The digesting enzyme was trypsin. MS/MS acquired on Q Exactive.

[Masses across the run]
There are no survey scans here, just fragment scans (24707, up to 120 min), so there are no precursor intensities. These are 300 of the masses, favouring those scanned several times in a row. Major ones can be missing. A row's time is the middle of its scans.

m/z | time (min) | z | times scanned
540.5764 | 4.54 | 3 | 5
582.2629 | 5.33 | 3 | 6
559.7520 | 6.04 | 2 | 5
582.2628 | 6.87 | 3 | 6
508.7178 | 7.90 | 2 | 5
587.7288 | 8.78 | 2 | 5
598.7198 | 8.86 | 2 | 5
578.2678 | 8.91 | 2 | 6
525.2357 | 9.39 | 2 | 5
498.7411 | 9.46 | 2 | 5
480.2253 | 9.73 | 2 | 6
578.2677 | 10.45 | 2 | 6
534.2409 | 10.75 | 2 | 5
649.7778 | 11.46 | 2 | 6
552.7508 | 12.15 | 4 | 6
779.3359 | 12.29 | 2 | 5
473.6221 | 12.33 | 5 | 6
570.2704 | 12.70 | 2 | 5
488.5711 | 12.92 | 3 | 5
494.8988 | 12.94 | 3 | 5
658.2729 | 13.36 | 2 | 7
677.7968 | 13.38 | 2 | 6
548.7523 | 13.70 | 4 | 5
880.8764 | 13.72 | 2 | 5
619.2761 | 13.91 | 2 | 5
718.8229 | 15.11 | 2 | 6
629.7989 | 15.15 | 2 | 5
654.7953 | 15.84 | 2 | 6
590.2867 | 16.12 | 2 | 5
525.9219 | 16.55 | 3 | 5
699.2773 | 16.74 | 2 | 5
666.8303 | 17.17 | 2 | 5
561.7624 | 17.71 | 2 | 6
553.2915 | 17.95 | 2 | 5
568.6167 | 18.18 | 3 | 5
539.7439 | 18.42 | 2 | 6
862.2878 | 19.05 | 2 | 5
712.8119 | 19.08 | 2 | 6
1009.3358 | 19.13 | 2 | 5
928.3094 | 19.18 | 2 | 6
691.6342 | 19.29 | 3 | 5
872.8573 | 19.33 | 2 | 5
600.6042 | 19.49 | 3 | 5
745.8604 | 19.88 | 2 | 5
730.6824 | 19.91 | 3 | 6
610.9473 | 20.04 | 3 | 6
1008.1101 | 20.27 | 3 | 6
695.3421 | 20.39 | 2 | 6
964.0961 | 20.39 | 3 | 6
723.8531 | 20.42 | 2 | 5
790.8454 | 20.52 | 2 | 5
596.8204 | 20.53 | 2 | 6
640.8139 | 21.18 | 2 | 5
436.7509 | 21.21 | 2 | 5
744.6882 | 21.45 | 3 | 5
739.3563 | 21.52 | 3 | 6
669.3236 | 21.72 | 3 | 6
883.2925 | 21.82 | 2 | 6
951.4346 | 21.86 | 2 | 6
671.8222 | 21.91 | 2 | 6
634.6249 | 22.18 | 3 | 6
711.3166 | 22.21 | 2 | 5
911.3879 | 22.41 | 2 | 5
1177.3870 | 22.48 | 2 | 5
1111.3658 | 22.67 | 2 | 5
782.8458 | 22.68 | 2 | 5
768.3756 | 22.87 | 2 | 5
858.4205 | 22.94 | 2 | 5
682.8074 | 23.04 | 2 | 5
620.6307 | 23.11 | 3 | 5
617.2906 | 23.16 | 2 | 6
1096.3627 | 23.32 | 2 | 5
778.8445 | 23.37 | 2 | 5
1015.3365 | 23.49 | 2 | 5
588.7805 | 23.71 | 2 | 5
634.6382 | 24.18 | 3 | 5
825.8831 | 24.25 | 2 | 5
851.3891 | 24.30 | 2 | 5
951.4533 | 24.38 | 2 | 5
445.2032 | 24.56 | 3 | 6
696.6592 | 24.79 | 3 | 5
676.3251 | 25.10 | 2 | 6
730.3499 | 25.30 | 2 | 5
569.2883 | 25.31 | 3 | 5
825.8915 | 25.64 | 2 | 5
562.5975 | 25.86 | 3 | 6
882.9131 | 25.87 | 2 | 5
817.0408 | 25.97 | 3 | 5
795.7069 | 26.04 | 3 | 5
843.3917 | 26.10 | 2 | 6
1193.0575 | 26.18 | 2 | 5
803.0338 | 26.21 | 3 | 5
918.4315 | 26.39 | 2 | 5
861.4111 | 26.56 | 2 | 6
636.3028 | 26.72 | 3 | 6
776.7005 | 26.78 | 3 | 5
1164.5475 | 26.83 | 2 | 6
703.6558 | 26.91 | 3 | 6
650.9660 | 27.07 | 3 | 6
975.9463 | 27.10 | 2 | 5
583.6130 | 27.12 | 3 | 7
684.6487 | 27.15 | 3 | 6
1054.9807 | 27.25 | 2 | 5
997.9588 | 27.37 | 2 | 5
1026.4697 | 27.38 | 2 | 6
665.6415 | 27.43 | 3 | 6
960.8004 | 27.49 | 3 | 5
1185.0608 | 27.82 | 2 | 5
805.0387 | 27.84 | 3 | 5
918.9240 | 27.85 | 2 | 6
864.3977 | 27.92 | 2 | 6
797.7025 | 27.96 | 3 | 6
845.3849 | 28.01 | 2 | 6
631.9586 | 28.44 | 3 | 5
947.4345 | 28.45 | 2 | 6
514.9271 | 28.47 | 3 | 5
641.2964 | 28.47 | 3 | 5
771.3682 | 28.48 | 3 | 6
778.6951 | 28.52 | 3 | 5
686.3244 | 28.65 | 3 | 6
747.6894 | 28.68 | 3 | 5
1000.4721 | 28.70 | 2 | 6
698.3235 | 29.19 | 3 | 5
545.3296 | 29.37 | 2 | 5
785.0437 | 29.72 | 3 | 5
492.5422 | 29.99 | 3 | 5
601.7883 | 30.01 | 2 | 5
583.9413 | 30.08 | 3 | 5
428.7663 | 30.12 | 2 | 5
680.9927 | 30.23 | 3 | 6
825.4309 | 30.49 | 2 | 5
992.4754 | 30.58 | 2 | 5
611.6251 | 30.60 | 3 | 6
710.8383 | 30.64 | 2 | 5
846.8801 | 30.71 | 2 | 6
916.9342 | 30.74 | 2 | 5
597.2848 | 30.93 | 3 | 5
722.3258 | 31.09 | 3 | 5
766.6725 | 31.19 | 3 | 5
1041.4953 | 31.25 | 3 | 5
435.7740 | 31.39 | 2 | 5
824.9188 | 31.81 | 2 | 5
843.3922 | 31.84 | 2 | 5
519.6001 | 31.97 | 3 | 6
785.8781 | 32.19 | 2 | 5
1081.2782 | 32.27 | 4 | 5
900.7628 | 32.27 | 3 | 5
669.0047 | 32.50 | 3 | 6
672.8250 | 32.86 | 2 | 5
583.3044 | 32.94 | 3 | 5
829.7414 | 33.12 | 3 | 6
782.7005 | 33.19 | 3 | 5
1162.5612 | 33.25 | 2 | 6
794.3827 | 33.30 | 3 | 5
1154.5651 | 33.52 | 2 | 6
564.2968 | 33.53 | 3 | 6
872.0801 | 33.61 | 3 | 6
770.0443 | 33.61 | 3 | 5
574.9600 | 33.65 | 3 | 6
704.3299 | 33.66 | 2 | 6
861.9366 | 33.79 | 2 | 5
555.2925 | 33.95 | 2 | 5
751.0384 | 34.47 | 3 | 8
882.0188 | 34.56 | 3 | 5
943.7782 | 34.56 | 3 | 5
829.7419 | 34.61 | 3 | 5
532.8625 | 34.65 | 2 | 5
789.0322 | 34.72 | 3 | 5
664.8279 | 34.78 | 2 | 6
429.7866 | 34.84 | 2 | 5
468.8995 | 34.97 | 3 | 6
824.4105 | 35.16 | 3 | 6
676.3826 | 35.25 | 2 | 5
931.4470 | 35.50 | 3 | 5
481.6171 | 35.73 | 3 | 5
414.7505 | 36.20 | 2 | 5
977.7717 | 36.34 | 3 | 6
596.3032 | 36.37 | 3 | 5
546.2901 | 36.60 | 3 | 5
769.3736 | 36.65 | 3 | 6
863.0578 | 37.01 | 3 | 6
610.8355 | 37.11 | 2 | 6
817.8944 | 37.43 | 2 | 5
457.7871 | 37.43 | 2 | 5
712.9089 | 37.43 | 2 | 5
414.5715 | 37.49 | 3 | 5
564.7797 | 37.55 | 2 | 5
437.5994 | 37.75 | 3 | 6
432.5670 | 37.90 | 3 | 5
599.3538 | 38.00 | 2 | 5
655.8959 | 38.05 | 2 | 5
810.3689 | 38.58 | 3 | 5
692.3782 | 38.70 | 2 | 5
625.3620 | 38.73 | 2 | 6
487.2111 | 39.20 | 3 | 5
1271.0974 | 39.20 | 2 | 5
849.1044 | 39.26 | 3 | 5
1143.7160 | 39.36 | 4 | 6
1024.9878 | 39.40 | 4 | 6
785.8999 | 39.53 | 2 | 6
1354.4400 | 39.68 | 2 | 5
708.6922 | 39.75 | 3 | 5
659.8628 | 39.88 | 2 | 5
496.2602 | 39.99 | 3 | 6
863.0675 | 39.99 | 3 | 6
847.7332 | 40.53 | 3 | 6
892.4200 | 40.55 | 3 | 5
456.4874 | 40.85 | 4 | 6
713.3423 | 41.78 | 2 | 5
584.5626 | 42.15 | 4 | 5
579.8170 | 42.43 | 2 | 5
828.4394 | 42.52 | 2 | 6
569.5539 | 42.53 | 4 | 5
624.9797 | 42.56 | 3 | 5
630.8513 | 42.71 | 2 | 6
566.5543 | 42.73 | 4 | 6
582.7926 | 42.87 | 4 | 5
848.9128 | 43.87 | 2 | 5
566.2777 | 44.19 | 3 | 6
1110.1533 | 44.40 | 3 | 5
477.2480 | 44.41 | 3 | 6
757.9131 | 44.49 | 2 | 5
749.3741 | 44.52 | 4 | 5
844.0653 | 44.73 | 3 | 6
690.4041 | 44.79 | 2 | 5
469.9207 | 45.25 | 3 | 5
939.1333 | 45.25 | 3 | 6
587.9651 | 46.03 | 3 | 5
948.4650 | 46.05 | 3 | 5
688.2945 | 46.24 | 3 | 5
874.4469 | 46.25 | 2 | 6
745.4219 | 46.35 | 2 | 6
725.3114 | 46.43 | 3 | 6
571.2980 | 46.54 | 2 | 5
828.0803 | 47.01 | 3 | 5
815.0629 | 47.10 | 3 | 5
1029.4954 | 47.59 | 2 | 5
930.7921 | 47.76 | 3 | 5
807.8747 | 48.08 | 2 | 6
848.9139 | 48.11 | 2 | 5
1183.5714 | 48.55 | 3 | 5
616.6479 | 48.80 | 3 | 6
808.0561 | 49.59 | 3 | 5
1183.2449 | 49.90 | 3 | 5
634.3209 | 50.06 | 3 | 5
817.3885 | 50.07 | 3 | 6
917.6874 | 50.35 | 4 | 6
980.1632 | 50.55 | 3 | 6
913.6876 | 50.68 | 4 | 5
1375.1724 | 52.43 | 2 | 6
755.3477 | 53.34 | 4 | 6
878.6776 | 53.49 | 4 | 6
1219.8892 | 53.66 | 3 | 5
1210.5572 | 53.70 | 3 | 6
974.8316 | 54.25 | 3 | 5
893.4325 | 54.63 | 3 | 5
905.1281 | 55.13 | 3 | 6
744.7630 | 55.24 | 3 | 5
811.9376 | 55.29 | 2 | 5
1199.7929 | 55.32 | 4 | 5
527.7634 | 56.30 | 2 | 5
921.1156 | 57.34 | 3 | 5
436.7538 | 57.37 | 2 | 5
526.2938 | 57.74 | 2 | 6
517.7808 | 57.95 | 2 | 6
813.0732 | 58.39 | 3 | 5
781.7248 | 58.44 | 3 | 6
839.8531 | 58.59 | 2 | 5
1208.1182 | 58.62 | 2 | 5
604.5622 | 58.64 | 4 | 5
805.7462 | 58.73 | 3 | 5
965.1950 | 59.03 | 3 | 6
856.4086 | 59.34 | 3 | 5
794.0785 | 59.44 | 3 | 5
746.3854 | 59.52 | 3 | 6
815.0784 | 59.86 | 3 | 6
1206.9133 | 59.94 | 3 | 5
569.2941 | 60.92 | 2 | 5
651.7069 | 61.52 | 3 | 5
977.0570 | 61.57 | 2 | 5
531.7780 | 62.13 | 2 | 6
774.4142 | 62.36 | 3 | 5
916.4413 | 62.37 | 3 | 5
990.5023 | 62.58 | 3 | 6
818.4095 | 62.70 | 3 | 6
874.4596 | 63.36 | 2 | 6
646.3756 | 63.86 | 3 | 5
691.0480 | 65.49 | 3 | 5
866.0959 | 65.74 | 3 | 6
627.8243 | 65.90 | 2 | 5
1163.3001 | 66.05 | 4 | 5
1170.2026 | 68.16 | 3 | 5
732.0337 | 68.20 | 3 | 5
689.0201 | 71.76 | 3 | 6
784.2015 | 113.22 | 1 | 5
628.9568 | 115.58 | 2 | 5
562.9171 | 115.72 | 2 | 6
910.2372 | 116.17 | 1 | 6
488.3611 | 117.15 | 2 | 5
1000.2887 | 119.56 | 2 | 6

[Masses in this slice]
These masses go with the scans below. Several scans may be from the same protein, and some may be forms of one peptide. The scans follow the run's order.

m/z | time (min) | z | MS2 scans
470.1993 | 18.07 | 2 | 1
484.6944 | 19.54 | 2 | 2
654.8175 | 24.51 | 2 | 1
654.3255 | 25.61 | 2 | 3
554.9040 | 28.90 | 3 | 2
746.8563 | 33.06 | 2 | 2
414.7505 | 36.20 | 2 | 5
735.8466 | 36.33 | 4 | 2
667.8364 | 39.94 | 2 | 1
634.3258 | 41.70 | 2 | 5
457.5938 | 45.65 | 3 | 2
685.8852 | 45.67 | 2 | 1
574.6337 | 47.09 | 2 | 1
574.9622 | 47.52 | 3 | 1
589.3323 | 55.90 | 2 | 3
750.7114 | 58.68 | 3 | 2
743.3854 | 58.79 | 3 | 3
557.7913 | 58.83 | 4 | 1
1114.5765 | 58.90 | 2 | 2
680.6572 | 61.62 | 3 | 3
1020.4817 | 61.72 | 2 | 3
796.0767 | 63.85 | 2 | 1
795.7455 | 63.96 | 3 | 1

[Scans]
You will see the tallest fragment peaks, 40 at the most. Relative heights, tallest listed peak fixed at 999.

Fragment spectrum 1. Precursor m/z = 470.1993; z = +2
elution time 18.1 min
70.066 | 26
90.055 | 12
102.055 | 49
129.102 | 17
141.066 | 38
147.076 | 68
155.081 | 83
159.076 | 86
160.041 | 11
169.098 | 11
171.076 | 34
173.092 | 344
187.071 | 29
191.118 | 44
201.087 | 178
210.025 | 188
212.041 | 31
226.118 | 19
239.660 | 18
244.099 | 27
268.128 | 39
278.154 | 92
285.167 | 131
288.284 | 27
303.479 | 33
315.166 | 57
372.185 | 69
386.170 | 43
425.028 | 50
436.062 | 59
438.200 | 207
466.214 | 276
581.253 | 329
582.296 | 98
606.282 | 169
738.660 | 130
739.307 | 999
Ranked matches:
* AESADGMMK - high
Peaks accounted for: 278.154 (y2); 466.214 (y4); 739.307 (y7); 201.087 (b2); 129.102 (y1-H2O); 173.092 (a2); 141.066 (internal-SA-H2O); 159.076 (internal-SA); 187.071 (internal-AD); 102.055 (imm E)

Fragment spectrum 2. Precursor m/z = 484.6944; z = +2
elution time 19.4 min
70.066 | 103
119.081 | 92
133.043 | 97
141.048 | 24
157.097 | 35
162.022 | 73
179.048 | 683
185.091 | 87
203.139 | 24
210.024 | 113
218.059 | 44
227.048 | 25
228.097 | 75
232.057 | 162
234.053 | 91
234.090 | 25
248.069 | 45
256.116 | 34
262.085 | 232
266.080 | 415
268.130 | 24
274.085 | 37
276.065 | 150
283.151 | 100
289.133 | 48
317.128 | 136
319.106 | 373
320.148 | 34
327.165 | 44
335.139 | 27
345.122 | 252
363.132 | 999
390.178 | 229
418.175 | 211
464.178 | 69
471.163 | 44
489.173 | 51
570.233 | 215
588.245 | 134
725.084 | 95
Ranked matches:
* TC(cam)GVSTPSC(cam) - very high
Peaks accounted for: 179.048 (y1); 266.080 (y2); 363.132 (y3); 464.178 (y4); 262.085 (b2); 319.106 (b3); 418.175 (b4); 248.069 (y2-H2O); 345.122 (y3-H2O); 588.245 (b6-H2O); 234.090 (a2); 390.178 (a4); 157.097 (internal-GV); 185.091 (internal-PS); 218.059 (internal-C(cam)G); 317.128 (internal-C(cam)GV); 70.066 (imm P); 133.043 (imm C(cam))

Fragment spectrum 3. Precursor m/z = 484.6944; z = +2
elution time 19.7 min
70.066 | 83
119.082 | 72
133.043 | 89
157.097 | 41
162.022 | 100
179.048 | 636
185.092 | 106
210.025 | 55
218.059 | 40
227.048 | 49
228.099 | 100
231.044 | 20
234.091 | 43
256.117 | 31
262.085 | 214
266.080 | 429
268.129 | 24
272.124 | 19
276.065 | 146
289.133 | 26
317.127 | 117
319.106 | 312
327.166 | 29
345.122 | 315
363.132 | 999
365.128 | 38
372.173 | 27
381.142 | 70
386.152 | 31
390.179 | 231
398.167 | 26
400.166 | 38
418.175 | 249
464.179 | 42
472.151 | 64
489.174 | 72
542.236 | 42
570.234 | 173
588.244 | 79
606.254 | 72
Same precursor as scan 2 and at about the same time. Shared peaks include that scan's b2, b3, b4, y1, y2, y3 and y4.
Ranked matches:
* TC(cam)GVSTPSC(cam) - very high
Peaks accounted for: 179.048 (y1); 266.080 (y2); 363.132 (y3); 464.179 (y4); 262.085 (b2); 319.106 (b3); 418.175 (b4); 606.254 (b6); 345.122 (y3-H2O); 400.166 (b4-H2O); 588.244 (b6-H2O); 234.091 (a2); 390.179 (a4); 157.097 (internal-GV); 185.092 (internal-PS); 218.059 (internal-C(cam)G); 317.127 (internal-C(cam)GV); 70.066 (imm P); 133.043 (imm C(cam))

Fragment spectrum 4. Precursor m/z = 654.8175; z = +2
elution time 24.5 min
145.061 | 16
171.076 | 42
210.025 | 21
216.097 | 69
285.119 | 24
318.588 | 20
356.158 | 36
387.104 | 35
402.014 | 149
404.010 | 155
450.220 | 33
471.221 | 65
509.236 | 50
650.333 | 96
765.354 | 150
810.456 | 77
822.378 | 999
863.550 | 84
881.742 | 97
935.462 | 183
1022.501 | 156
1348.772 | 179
Ranked matches:
* SGAASLGN(deam)SIDTSK - very high
Peaks accounted for: 450.220 (y4); 650.333 (y6); 765.354 (y7); 822.378 (y8); 935.462 (y9); 1022.501 (y10); 145.061 (b2); 216.097 (b3); 356.158 (b5-H2O)

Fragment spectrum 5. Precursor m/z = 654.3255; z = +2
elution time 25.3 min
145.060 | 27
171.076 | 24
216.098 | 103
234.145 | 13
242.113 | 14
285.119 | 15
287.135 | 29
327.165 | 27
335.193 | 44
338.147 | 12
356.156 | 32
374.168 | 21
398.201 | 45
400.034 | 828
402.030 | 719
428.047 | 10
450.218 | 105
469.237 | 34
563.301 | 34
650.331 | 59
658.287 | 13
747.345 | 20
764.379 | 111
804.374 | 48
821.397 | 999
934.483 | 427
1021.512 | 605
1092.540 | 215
Against scan 4, the neutral mass is about 0.98 Da lighter. Shared peaks include that scan's b2, b3, y4 and y6. Shifted by that mass: that scan's y7 to 764.379, y8 to 821.397, y9 to 934.483, y10 to 1021.512.
Ranked matches:
* SGAASLGNSIDTSK - very high
Peaks accounted for: 234.145 (y2); 335.193 (y3); 450.218 (y4); 563.301 (y5); 650.331 (y6); 764.379 (y7); 821.397 (y8); 934.483 (y9); 1021.512 (y10); 1092.540 (y11); 145.060 (b2); 216.098 (b3); 287.135 (b4); 374.168 (b5); 747.345 (y7-NH3); 804.374 (y8-NH3); 356.156 (b5-H2O); 469.237 (b6-H2O)

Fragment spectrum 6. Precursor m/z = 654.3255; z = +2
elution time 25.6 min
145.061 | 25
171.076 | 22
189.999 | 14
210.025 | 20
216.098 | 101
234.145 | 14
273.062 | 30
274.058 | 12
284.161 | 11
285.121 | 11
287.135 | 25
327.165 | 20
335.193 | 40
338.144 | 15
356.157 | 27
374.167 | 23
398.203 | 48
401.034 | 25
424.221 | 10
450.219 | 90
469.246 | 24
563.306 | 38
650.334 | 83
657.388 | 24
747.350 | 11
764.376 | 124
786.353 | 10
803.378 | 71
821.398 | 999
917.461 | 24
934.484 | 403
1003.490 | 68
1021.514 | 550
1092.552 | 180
The same precursor as scan 5 and at about the same time. The peaks in common include scan 5's y4, y5, y6, y7, y8, y9, y10 and y11.
Ranked matches:
* SGAASLGNSIDTSK - very high
Peaks accounted for: 234.145 (y2); 335.193 (y3); 450.219 (y4); 563.306 (y5); 650.334 (y6); 764.376 (y7); 821.398 (y8); 934.484 (y9); 1021.514 (y10); 1092.552 (y11); 145.061 (b2); 216.098 (b3); 287.135 (b4); 374.167 (b5); 747.350 (y7-NH3); 917.461 (y9-NH3); 356.157 (b5-H2O)

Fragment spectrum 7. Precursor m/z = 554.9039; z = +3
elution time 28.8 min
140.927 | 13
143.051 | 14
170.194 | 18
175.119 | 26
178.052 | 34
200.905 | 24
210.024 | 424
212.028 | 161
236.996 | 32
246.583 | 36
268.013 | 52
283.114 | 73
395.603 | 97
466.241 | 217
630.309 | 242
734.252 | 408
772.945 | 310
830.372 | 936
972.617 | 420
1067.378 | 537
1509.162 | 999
Ranked matches:
* DHC(cam)SYAVNSYYQR - high
Peaks accounted for: 175.119 (y1); 466.241 (y3); 830.372 (y6); 734.252 (b6)

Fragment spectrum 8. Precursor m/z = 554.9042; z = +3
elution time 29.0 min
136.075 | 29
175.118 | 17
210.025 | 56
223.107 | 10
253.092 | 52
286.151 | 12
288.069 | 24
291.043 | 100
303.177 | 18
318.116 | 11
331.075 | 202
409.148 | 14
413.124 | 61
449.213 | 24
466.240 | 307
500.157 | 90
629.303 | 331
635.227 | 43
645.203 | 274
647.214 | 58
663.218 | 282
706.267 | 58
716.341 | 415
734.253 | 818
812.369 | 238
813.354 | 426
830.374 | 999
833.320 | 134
Same precursor as scan 7 and at about the same time. Shared peaks include that scan's b6, y1, y3 and y6.
Ranked matches:
* DHC(cam)SYAVNSYYQR - very high
Peaks accounted for: 175.118 (y1); 303.177 (y2); 466.240 (y3); 629.303 (y4); 716.341 (y5); 830.374 (y6); 253.092 (b2); 413.124 (b3); 500.157 (b4); 663.218 (b5); 734.253 (b6); 833.320 (b7); 286.151 (y2-NH3); 449.213 (y3-NH3); 812.369 (y6-H2O); 813.354 (y6-NH3); 645.203 (b5-H2O); 635.227 (a5); 136.075 (imm Y)

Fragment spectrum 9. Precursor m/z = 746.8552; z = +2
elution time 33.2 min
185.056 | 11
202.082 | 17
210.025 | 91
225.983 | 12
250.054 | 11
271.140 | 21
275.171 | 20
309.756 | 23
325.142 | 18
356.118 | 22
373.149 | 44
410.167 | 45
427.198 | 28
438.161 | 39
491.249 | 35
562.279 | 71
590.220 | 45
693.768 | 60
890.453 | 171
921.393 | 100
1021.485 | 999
Ranked matches:
* SNNGVMNTLATDGAK - very high
Peaks accounted for: 275.171 (y3); 491.249 (y5); 562.279 (y6); 890.453 (y9); 1021.485 (y10); 202.082 (b2); 373.149 (b4); 185.056 (b2-NH3); 356.118 (b4-NH3); 271.140 (internal-NGV)

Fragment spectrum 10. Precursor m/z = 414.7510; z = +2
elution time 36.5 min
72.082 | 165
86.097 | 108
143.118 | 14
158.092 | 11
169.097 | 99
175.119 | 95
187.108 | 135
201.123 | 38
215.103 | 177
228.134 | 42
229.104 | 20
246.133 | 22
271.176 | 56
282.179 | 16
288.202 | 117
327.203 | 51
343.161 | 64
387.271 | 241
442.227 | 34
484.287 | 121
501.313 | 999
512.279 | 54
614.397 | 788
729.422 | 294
Ranked matches:
* VDINVLR - very high
Peaks accounted for: 175.119 (y1); 288.202 (y2); 387.271 (y3); 501.313 (y4); 614.397 (y5); 729.422 (y6); 215.103 (b2); 442.227 (b4); 158.092 (y1-NH3); 271.176 (y2-NH3); 484.287 (y4-NH3); 187.108 (a2); 228.134 (internal-IN); 327.203 (internal-INV); 343.161 (internal-DIN); 72.082 (imm V); 86.097 (imm L/I)

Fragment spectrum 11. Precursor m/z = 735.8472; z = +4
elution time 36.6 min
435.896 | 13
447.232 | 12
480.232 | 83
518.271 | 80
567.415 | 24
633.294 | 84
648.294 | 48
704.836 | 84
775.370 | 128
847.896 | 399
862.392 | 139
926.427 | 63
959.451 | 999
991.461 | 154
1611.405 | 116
Ranked matches:
* TAQGNKPSC(cam)HDVITGQWTPSAADASANR - high
Peaks accounted for: 447.232 (y4); 518.271 (y5); 633.294 (y6); 775.370 (y8); 862.392 (y9); 959.451 (y10); 480.232 (y10^2); 648.294 (b12^2); 704.836 (b13^2); 847.896 (b16^2); 991.461 (b18^2); 926.427 (b9-H2O)

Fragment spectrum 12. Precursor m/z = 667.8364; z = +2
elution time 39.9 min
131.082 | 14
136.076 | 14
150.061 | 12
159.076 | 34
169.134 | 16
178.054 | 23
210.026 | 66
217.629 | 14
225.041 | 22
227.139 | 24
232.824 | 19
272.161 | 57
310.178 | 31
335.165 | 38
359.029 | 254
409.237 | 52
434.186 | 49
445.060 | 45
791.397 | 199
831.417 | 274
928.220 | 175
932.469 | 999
Ranked matches:
* SALMTSAYTVYK - very high
Peaks accounted for: 310.178 (y2); 409.237 (y3); 831.417 (y7); 932.469 (y8); 159.076 (b2); 272.161 (b3); 131.082 (a2); 136.076 (imm Y)

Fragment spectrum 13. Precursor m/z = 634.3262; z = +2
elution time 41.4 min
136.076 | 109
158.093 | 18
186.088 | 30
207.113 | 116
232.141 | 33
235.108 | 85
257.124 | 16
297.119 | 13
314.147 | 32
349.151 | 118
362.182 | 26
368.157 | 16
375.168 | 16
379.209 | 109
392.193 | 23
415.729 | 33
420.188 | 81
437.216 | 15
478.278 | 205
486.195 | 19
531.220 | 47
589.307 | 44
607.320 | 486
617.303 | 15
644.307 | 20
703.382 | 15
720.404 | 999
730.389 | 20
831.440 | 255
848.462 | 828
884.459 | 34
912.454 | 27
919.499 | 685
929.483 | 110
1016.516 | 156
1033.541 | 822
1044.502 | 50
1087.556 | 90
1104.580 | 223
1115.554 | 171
Ranked matches:
* YANAQLEVFGR - very high
Peaks accounted for: 232.141 (y2); 379.209 (y3); 478.278 (y4); 607.320 (y5); 720.404 (y6); 848.462 (y7); 919.499 (y8); 1033.541 (y9); 1104.580 (y10); 235.108 (b2); 349.151 (b3); 420.188 (b4); 158.093 (y1-NH3); 362.182 (y3-NH3); 589.307 (y5-H2O); 703.382 (y6-NH3); 831.440 (y7-NH3); 415.729 (y7-H2O^2); 1016.516 (y9-NH3); 1087.556 (y10-NH3); 531.220 (b5-NH3); 644.307 (b6-NH3); 207.113 (a2); 392.193 (a4); 186.088 (internal-AN); 257.124 (internal-ANA); 314.147 (internal-NAQ); 136.076 (imm Y)

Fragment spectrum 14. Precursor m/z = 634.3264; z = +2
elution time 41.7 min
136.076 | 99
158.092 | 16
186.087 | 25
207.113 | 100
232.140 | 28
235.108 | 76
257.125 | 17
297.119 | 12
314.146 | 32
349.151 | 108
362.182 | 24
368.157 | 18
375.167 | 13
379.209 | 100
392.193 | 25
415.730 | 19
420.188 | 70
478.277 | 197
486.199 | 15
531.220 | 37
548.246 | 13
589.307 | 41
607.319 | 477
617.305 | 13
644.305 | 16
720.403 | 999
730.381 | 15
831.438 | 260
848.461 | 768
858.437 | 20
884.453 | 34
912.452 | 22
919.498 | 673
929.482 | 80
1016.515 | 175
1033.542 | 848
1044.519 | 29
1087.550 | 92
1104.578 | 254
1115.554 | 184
The same precursor as scan 13 and at about the same time. Shared peaks include scan 13's y3, y4, y5, y6, y7, y8, y9 and y10.
Ranked matches:
* YANAQLEVFGR - very high
Peaks accounted for: 232.140 (y2); 379.209 (y3); 478.277 (y4); 607.319 (y5); 720.403 (y6); 848.461 (y7); 919.498 (y8); 1033.542 (y9); 1104.578 (y10); 235.108 (b2); 349.151 (b3); 420.188 (b4); 548.246 (b5); 158.092 (y1-NH3); 362.182 (y3-NH3); 589.307 (y5-H2O); 831.438 (y7-NH3); 415.730 (y7-H2O^2); 1016.515 (y9-NH3); 1087.550 (y10-NH3); 531.220 (b5-NH3); 644.305 (b6-NH3); 207.113 (a2); 392.193 (a4); 186.087 (internal-AN); 257.125 (internal-ANA); 314.146 (internal-NAQ); 136.076 (imm Y)

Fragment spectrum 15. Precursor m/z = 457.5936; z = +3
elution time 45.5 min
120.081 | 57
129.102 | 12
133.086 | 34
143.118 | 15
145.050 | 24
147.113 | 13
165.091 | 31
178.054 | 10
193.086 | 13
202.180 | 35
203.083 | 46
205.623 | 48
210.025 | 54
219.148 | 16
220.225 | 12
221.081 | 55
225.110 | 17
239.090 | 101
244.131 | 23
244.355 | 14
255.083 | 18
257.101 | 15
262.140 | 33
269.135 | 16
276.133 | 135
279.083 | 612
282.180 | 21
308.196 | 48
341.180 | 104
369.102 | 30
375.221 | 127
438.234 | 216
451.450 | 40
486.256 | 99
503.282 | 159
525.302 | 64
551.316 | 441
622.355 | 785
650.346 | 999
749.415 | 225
Ranked matches:
* KDPPLAVFQLDK - very high
Peaks accounted for: 147.113 (y1); 262.140 (y2); 375.221 (y3); 503.282 (y4); 650.346 (y5); 749.415 (y6); 244.131 (b2); 341.180 (b3); 438.234 (b4); 551.316 (b5); 622.355 (b6); 129.102 (y1-H2O); 486.256 (y4-NH3); 276.133 (internal-FQ); 282.180 (internal-PLA); 308.196 (internal-PPL); 120.081 (imm F)

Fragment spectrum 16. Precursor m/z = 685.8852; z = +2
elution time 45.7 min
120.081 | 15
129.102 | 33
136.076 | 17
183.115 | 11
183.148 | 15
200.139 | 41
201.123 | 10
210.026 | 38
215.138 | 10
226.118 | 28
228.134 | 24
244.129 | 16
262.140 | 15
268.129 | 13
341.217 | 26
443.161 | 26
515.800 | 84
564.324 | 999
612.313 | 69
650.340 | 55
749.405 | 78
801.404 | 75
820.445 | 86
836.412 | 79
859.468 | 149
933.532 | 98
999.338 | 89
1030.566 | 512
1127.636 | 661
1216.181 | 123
The same neutral mass as scan 15, in a different charge state and at about the same time. Shared peaks include that scan's b2, y2, y5 and y6.
Ranked matches:
* KDPPLAVFQLDK - very high
Peaks accounted for: 262.140 (y2); 650.340 (y5); 749.405 (y6); 820.445 (y7); 933.532 (y8); 1030.566 (y9); 515.800 (y9^2); 1127.636 (y10); 564.324 (y10^2); 244.129 (b2); 129.102 (y1-H2O); 226.118 (b2-H2O); 120.081 (imm F)

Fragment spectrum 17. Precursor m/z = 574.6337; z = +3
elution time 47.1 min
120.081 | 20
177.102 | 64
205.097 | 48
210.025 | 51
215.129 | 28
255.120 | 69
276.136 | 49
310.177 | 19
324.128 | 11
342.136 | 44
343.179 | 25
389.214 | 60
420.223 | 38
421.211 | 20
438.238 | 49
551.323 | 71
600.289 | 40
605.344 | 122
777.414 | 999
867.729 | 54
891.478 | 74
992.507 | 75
Ranked matches:
* GFAIGNGLTNPEIQYK - very high
Peaks accounted for: 310.177 (y2); 438.238 (y3); 551.323 (y4); 777.414 (y6); 992.507 (y8); 205.097 (b2); 276.136 (b3); 389.214 (b4); 420.223 (y3-H2O); 421.211 (y3-NH3); 600.289 (b7-NH3); 177.102 (a2); 120.081 (imm F)

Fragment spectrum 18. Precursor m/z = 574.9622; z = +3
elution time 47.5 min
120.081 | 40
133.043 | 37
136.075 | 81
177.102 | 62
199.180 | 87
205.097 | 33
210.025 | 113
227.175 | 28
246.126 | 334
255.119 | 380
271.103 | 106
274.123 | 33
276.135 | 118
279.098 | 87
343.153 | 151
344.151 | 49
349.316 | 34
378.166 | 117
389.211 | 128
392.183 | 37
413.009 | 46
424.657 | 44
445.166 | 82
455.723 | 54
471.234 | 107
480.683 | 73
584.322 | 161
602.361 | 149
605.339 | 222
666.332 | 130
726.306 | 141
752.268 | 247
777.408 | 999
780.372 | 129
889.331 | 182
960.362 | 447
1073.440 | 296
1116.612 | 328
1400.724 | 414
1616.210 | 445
Ranked matches: unidentified

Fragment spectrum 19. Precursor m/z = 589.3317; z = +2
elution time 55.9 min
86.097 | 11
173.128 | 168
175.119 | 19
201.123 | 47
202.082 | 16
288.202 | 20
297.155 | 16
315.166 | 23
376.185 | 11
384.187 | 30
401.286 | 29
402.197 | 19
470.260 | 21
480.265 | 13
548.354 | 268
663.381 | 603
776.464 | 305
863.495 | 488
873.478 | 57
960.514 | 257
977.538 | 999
Ranked matches:
* SLNSIDFLLR - very high
Peaks accounted for: 175.119 (y1); 288.202 (y2); 401.286 (y3); 548.354 (y4); 663.381 (y5); 776.464 (y6); 863.495 (y7); 977.538 (y8); 201.123 (b2); 315.166 (b3); 402.197 (b4); 960.514 (y8-NH3); 480.265 (y8-H2O^2); 297.155 (b3-H2O); 384.187 (b4-H2O); 173.128 (a2); 202.082 (internal-NS); 376.185 (internal-IDF); 86.097 (imm L/I)

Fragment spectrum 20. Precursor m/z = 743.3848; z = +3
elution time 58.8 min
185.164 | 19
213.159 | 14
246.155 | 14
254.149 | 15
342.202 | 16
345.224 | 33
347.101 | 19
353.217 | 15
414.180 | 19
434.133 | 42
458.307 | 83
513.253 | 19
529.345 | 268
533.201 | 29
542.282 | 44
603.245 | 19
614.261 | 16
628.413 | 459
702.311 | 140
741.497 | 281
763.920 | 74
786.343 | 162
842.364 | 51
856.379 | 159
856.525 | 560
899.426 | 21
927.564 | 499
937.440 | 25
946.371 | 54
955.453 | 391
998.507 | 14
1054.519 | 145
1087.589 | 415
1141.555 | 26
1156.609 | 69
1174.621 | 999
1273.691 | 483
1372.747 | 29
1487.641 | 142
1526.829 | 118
Ranked matches:
* LVEAEC(cam)PGVVSC(cam)ADIVALVAR - very high
Peaks accounted for: 246.155 (y2); 345.224 (y3); 458.307 (y4); 529.345 (y5); 628.413 (y6); 741.497 (y7); 856.525 (y8); 927.564 (y9); 1087.589 (y10); 1174.621 (y11); 1273.691 (y12); 1372.747 (y13); 1526.829 (y15); 763.920 (y15^2); 213.159 (b2); 342.202 (b3); 542.282 (b5); 702.311 (b6); 856.379 (b8); 955.453 (b9); 1054.519 (b10); 1141.555 (b11); 1487.641 (b14); 1156.609 (y11-H2O); 937.440 (b9-H2O); 185.164 (a2); 254.149 (internal-PGV); 347.101 (internal-C(cam)AD); 353.217 (internal-PGVV); 414.180 (internal-C(cam)PGV); 434.133 (internal-SC(cam)AD)

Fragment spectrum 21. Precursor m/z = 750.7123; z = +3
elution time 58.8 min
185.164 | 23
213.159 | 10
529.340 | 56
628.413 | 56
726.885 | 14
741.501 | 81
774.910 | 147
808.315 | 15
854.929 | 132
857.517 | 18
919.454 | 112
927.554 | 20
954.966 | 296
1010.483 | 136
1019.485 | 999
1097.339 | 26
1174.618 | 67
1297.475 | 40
Ranked matches: unidentified

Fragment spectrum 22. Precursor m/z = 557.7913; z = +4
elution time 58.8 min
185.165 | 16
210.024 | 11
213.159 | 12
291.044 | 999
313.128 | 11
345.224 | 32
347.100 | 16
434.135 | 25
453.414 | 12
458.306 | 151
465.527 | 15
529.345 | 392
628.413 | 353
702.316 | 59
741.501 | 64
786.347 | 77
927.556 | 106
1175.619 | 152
Same neutral mass as scan 20, at another charge and at about the same time. The peaks in common include scan 20's b2, b6, y3, y4, y5, y6, y7 and y9.
Ranked matches:
* LVEAEC(cam)PGVVSC(cam)ADIVALVAR - high
Peaks accounted for: 345.224 (y3); 458.306 (y4); 529.345 (y5); 628.413 (y6); 741.501 (y7); 927.556 (y9); 213.159 (b2); 702.316 (b6); 185.165 (a2); 347.100 (internal-C(cam)AD); 434.135 (internal-SC(cam)AD)

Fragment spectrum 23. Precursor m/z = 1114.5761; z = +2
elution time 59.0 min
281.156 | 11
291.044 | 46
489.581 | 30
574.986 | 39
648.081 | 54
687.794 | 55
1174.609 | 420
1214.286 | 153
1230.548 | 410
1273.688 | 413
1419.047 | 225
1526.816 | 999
The same neutral mass as scan 20, in a different charge state and at about the same time. Recurring here: that scan's y11, y12 and y15.
Ranked matches:
* LVEAEC(cam)PGVVSC(cam)ADIVALVAR - low
Peaks accounted for: 1174.609 (y11); 1273.688 (y12); 1526.816 (y15)

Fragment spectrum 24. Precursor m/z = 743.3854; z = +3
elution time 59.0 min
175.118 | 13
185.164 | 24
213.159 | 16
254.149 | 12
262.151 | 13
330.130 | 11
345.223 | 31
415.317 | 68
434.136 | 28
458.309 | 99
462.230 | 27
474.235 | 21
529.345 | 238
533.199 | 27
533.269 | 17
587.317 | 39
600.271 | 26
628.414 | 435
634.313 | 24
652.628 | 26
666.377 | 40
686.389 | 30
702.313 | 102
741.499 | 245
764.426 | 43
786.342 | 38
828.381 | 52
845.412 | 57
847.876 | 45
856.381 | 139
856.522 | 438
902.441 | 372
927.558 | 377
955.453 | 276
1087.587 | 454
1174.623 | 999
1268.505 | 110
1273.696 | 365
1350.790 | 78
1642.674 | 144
The same neutral mass as scan 22, in a different charge state and at about the same time. The peaks in common include that scan's b2, b6, y3, y4, y5, y6, y7 and y9.
Ranked matches:
* LVEAEC(cam)PGVVSC(cam)ADIVALVAR - very high
Peaks accounted for: 175.118 (y1); 345.223 (y3); 458.309 (y4); 529.345 (y5); 628.414 (y6); 741.499 (y7); 856.522 (y8); 927.558 (y9); 1087.587 (y10); 1174.623 (y11); 1273.696 (y12); 213.159 (b2); 702.313 (b6); 856.381 (b8); 955.453 (b9); 185.164 (a2); 330.130 (internal-EAE); 434.136 (internal-SC(cam)AD)
Probable co-eluting peptide: VPGYGVITNIINGQFEC(cam)GM(ox)GPNTAAESR [z=4] - 254.149 (b3); 262.151 (y2); 462.230 (y4); 474.235 (b5); 533.269 (y5); 634.313 (y6); 686.389 (b7); 845.412 (y8)

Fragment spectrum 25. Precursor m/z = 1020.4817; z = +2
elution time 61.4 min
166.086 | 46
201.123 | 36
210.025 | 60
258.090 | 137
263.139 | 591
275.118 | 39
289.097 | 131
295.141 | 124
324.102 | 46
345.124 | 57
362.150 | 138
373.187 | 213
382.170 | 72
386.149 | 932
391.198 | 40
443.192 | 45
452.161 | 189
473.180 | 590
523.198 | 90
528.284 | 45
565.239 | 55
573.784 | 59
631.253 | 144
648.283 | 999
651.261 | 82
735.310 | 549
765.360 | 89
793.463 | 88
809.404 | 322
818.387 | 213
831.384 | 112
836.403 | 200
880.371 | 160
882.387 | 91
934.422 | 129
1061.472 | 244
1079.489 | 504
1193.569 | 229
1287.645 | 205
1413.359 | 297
Ranked matches:
* SLIC(cam)YQAQDLLSPC(cam)QPF - very high
Peaks accounted for: 166.086 (y1); 263.139 (y2); 391.198 (y3); 648.283 (y5); 735.310 (y6); 201.123 (b2); 765.360 (b6); 836.403 (b7); 1079.489 (b9); 373.187 (y3-H2O); 631.253 (y5-NH3); 831.384 (y7-NH3); 818.387 (b7-H2O); 1061.472 (b9-H2O); 1287.645 (b11-H2O); 258.090 (internal-PC(cam)); 289.097 (internal-C(cam)Q); 324.102 (internal-C(cam)Y); 345.124 (internal-SPC(cam)); 386.149 (internal-PC(cam)Q); 452.161 (internal-C(cam)YQ); 473.180 (internal-SPC(cam)Q); 523.198 (internal-C(cam)YQA)

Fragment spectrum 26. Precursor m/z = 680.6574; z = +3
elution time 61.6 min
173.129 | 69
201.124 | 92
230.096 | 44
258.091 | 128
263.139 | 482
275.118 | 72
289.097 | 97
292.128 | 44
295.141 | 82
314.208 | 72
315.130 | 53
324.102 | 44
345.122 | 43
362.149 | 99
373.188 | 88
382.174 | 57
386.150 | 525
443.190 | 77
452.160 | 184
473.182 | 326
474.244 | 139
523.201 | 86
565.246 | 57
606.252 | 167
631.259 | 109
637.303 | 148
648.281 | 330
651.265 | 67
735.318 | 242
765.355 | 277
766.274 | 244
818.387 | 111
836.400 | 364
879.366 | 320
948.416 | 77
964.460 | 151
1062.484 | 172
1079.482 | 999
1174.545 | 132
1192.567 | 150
The same neutral mass as scan 25, at another charge and at about the same time. Shared peaks include that scan's b2, b6, b7, b9, y2, y5 and y6.
Ranked matches:
* SLIC(cam)YQAQDLLSPC(cam)QPF - very high
Peaks accounted for: 263.139 (y2); 648.281 (y5); 735.318 (y6); 201.124 (b2); 314.208 (b3); 474.244 (b4); 637.303 (b5); 765.355 (b6); 836.400 (b7); 964.460 (b8); 1079.482 (b9); 1192.567 (b10); 373.188 (y3-H2O); 631.259 (y5-NH3); 818.387 (b7-H2O); 173.129 (a2); 230.096 (internal-PC(cam)-CO); 258.091 (internal-PC(cam)); 289.097 (internal-C(cam)Q); 292.128 (internal-YQ); 315.130 (internal-AQD); 324.102 (internal-C(cam)Y); 345.122 (internal-SPC(cam)); 386.150 (internal-PC(cam)Q); 443.190 (internal-QAQD); 452.160 (internal-C(cam)YQ); 473.182 (internal-SPC(cam)Q); 523.201 (internal-C(cam)YQA); 565.246 (internal-IC(cam)YQ)

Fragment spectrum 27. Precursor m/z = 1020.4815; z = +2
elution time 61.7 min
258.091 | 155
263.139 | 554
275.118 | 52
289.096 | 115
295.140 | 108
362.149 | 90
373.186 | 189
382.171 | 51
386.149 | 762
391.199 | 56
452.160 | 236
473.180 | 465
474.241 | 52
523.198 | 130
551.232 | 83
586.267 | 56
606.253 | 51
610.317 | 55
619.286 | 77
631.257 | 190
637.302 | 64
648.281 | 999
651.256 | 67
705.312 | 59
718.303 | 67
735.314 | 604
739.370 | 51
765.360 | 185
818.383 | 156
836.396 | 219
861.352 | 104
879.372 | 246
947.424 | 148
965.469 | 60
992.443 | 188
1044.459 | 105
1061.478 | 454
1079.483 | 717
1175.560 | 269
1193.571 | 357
Same precursor as scan 25 and at about the same time. The peaks in common include scan 25's b6, b7, b9, y2, y3, y5 and y6.
Ranked matches:
* SLIC(cam)YQAQDLLSPC(cam)QPF - very high
Peaks accounted for: 263.139 (y2); 391.199 (y3); 551.232 (y4); 648.281 (y5); 735.314 (y6); 474.241 (b4); 637.302 (b5); 765.360 (b6); 836.396 (b7); 1079.483 (b9); 373.186 (y3-H2O); 631.257 (y5-NH3); 619.286 (b5-H2O); 818.383 (b7-H2O); 947.424 (b8-NH3); 1061.478 (b9-H2O); 258.091 (internal-PC(cam)); 289.096 (internal-C(cam)Q); 386.149 (internal-PC(cam)Q); 452.160 (internal-C(cam)YQ); 473.180 (internal-SPC(cam)Q); 523.198 (internal-C(cam)YQA)

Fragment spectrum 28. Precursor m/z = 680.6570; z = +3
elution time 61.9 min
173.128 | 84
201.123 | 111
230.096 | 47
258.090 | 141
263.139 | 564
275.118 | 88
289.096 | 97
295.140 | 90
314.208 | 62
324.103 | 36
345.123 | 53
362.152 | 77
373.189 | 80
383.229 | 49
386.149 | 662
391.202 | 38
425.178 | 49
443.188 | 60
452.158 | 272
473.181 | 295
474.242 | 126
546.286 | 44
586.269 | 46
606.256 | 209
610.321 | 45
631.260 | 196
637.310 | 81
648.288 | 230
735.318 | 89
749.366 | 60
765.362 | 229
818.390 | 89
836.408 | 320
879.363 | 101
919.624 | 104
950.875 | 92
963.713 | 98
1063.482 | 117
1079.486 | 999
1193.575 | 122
Same neutral mass as scan 25, in a different charge state and at about the same time. Shared peaks include that scan's b2, b6, b7, b9, y2, y3, y5 and y6.
Ranked matches:
* SLIC(cam)YQAQDLLSPC(cam)QPF - very high
Peaks accounted for: 263.139 (y2); 391.202 (y3); 648.288 (y5); 735.318 (y6); 201.123 (b2); 314.208 (b3); 474.242 (b4); 637.310 (b5); 765.362 (b6); 836.408 (b7); 1079.486 (b9); 373.189 (y3-H2O); 631.260 (y5-NH3); 818.390 (b7-H2O); 173.128 (a2); 230.096 (internal-PC(cam)-CO); 258.090 (internal-PC(cam)); 289.096 (internal-C(cam)Q); 324.103 (internal-C(cam)Y); 345.123 (internal-SPC(cam)); 386.149 (internal-PC(cam)Q); 443.188 (internal-QAQD); 473.181 (internal-SPC(cam)Q)

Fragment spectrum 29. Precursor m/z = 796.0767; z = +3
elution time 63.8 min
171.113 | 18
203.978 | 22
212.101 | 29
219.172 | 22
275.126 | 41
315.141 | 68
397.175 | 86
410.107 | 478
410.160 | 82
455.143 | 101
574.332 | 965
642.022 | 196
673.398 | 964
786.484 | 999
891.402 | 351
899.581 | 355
Ranked matches:
* FVWQSFN(deam)YPTDTLLVGQTLR - very low
* FVWQSFNYPTDTLLVGQTLR as its M+1 isotope - very low
* FVWQ(deam)SFNYPTDTLLVGQTLR - very low
The extra dalton could be deamidation or an isotope peak.
Fragments explained for the first candidate: 574.332 (y5); 673.398 (y6); 786.484 (y7); 899.581 (y8)

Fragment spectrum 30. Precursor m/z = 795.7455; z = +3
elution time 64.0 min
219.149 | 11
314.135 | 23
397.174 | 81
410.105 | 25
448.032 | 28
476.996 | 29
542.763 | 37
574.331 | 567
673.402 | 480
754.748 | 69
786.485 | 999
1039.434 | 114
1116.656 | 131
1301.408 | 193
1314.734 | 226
Ranked matches:
* FVWQSFNYPTDTLLVGQTLR - low
Peaks accounted for: 574.331 (y5); 673.402 (y6); 786.485 (y7); 219.149 (a2); 314.135 (internal-PTD)

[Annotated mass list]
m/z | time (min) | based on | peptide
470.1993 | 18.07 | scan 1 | AESADGMMK
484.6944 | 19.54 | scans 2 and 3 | TC(cam)GVSTPSC(cam)
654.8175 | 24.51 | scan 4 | SGAASLGN(deam)SIDTSK
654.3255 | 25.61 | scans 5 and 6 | SGAASLGNSIDTSK
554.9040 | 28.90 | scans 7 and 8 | DHC(cam)SYAVNSYYQR
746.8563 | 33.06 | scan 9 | SNNGVMNTLATDGAK
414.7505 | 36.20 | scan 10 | VDINVLR
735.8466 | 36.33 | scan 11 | TAQGNKPSC(cam)HDVITGQWTPSAADASANR
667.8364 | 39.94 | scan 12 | SALMTSAYTVYK
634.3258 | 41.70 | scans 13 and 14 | YANAQLEVFGR
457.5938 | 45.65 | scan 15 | KDPPLAVFQLDK
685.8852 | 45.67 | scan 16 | KDPPLAVFQLDK
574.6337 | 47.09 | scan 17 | GFAIGNGLTNPEIQYK
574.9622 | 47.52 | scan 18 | unknown
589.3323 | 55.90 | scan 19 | SLNSIDFLLR
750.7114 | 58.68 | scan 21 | unknown
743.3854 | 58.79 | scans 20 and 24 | LVEAEC(cam)PGVVSC(cam)ADIVALVAR
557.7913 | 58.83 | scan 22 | LVEAEC(cam)PGVVSC(cam)ADIVALVAR
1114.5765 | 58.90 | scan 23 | LVEAEC(cam)PGVVSC(cam)ADIVALVAR (uncertain)
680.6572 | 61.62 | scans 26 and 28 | SLIC(cam)YQAQDLLSPC(cam)QPF
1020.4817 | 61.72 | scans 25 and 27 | SLIC(cam)YQAQDLLSPC(cam)QPF
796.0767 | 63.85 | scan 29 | FVWQSFN(deam)YPTDTLLVGQTLR (only a guess)
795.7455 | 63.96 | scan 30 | FVWQSFNYPTDTLLVGQTLR (uncertain)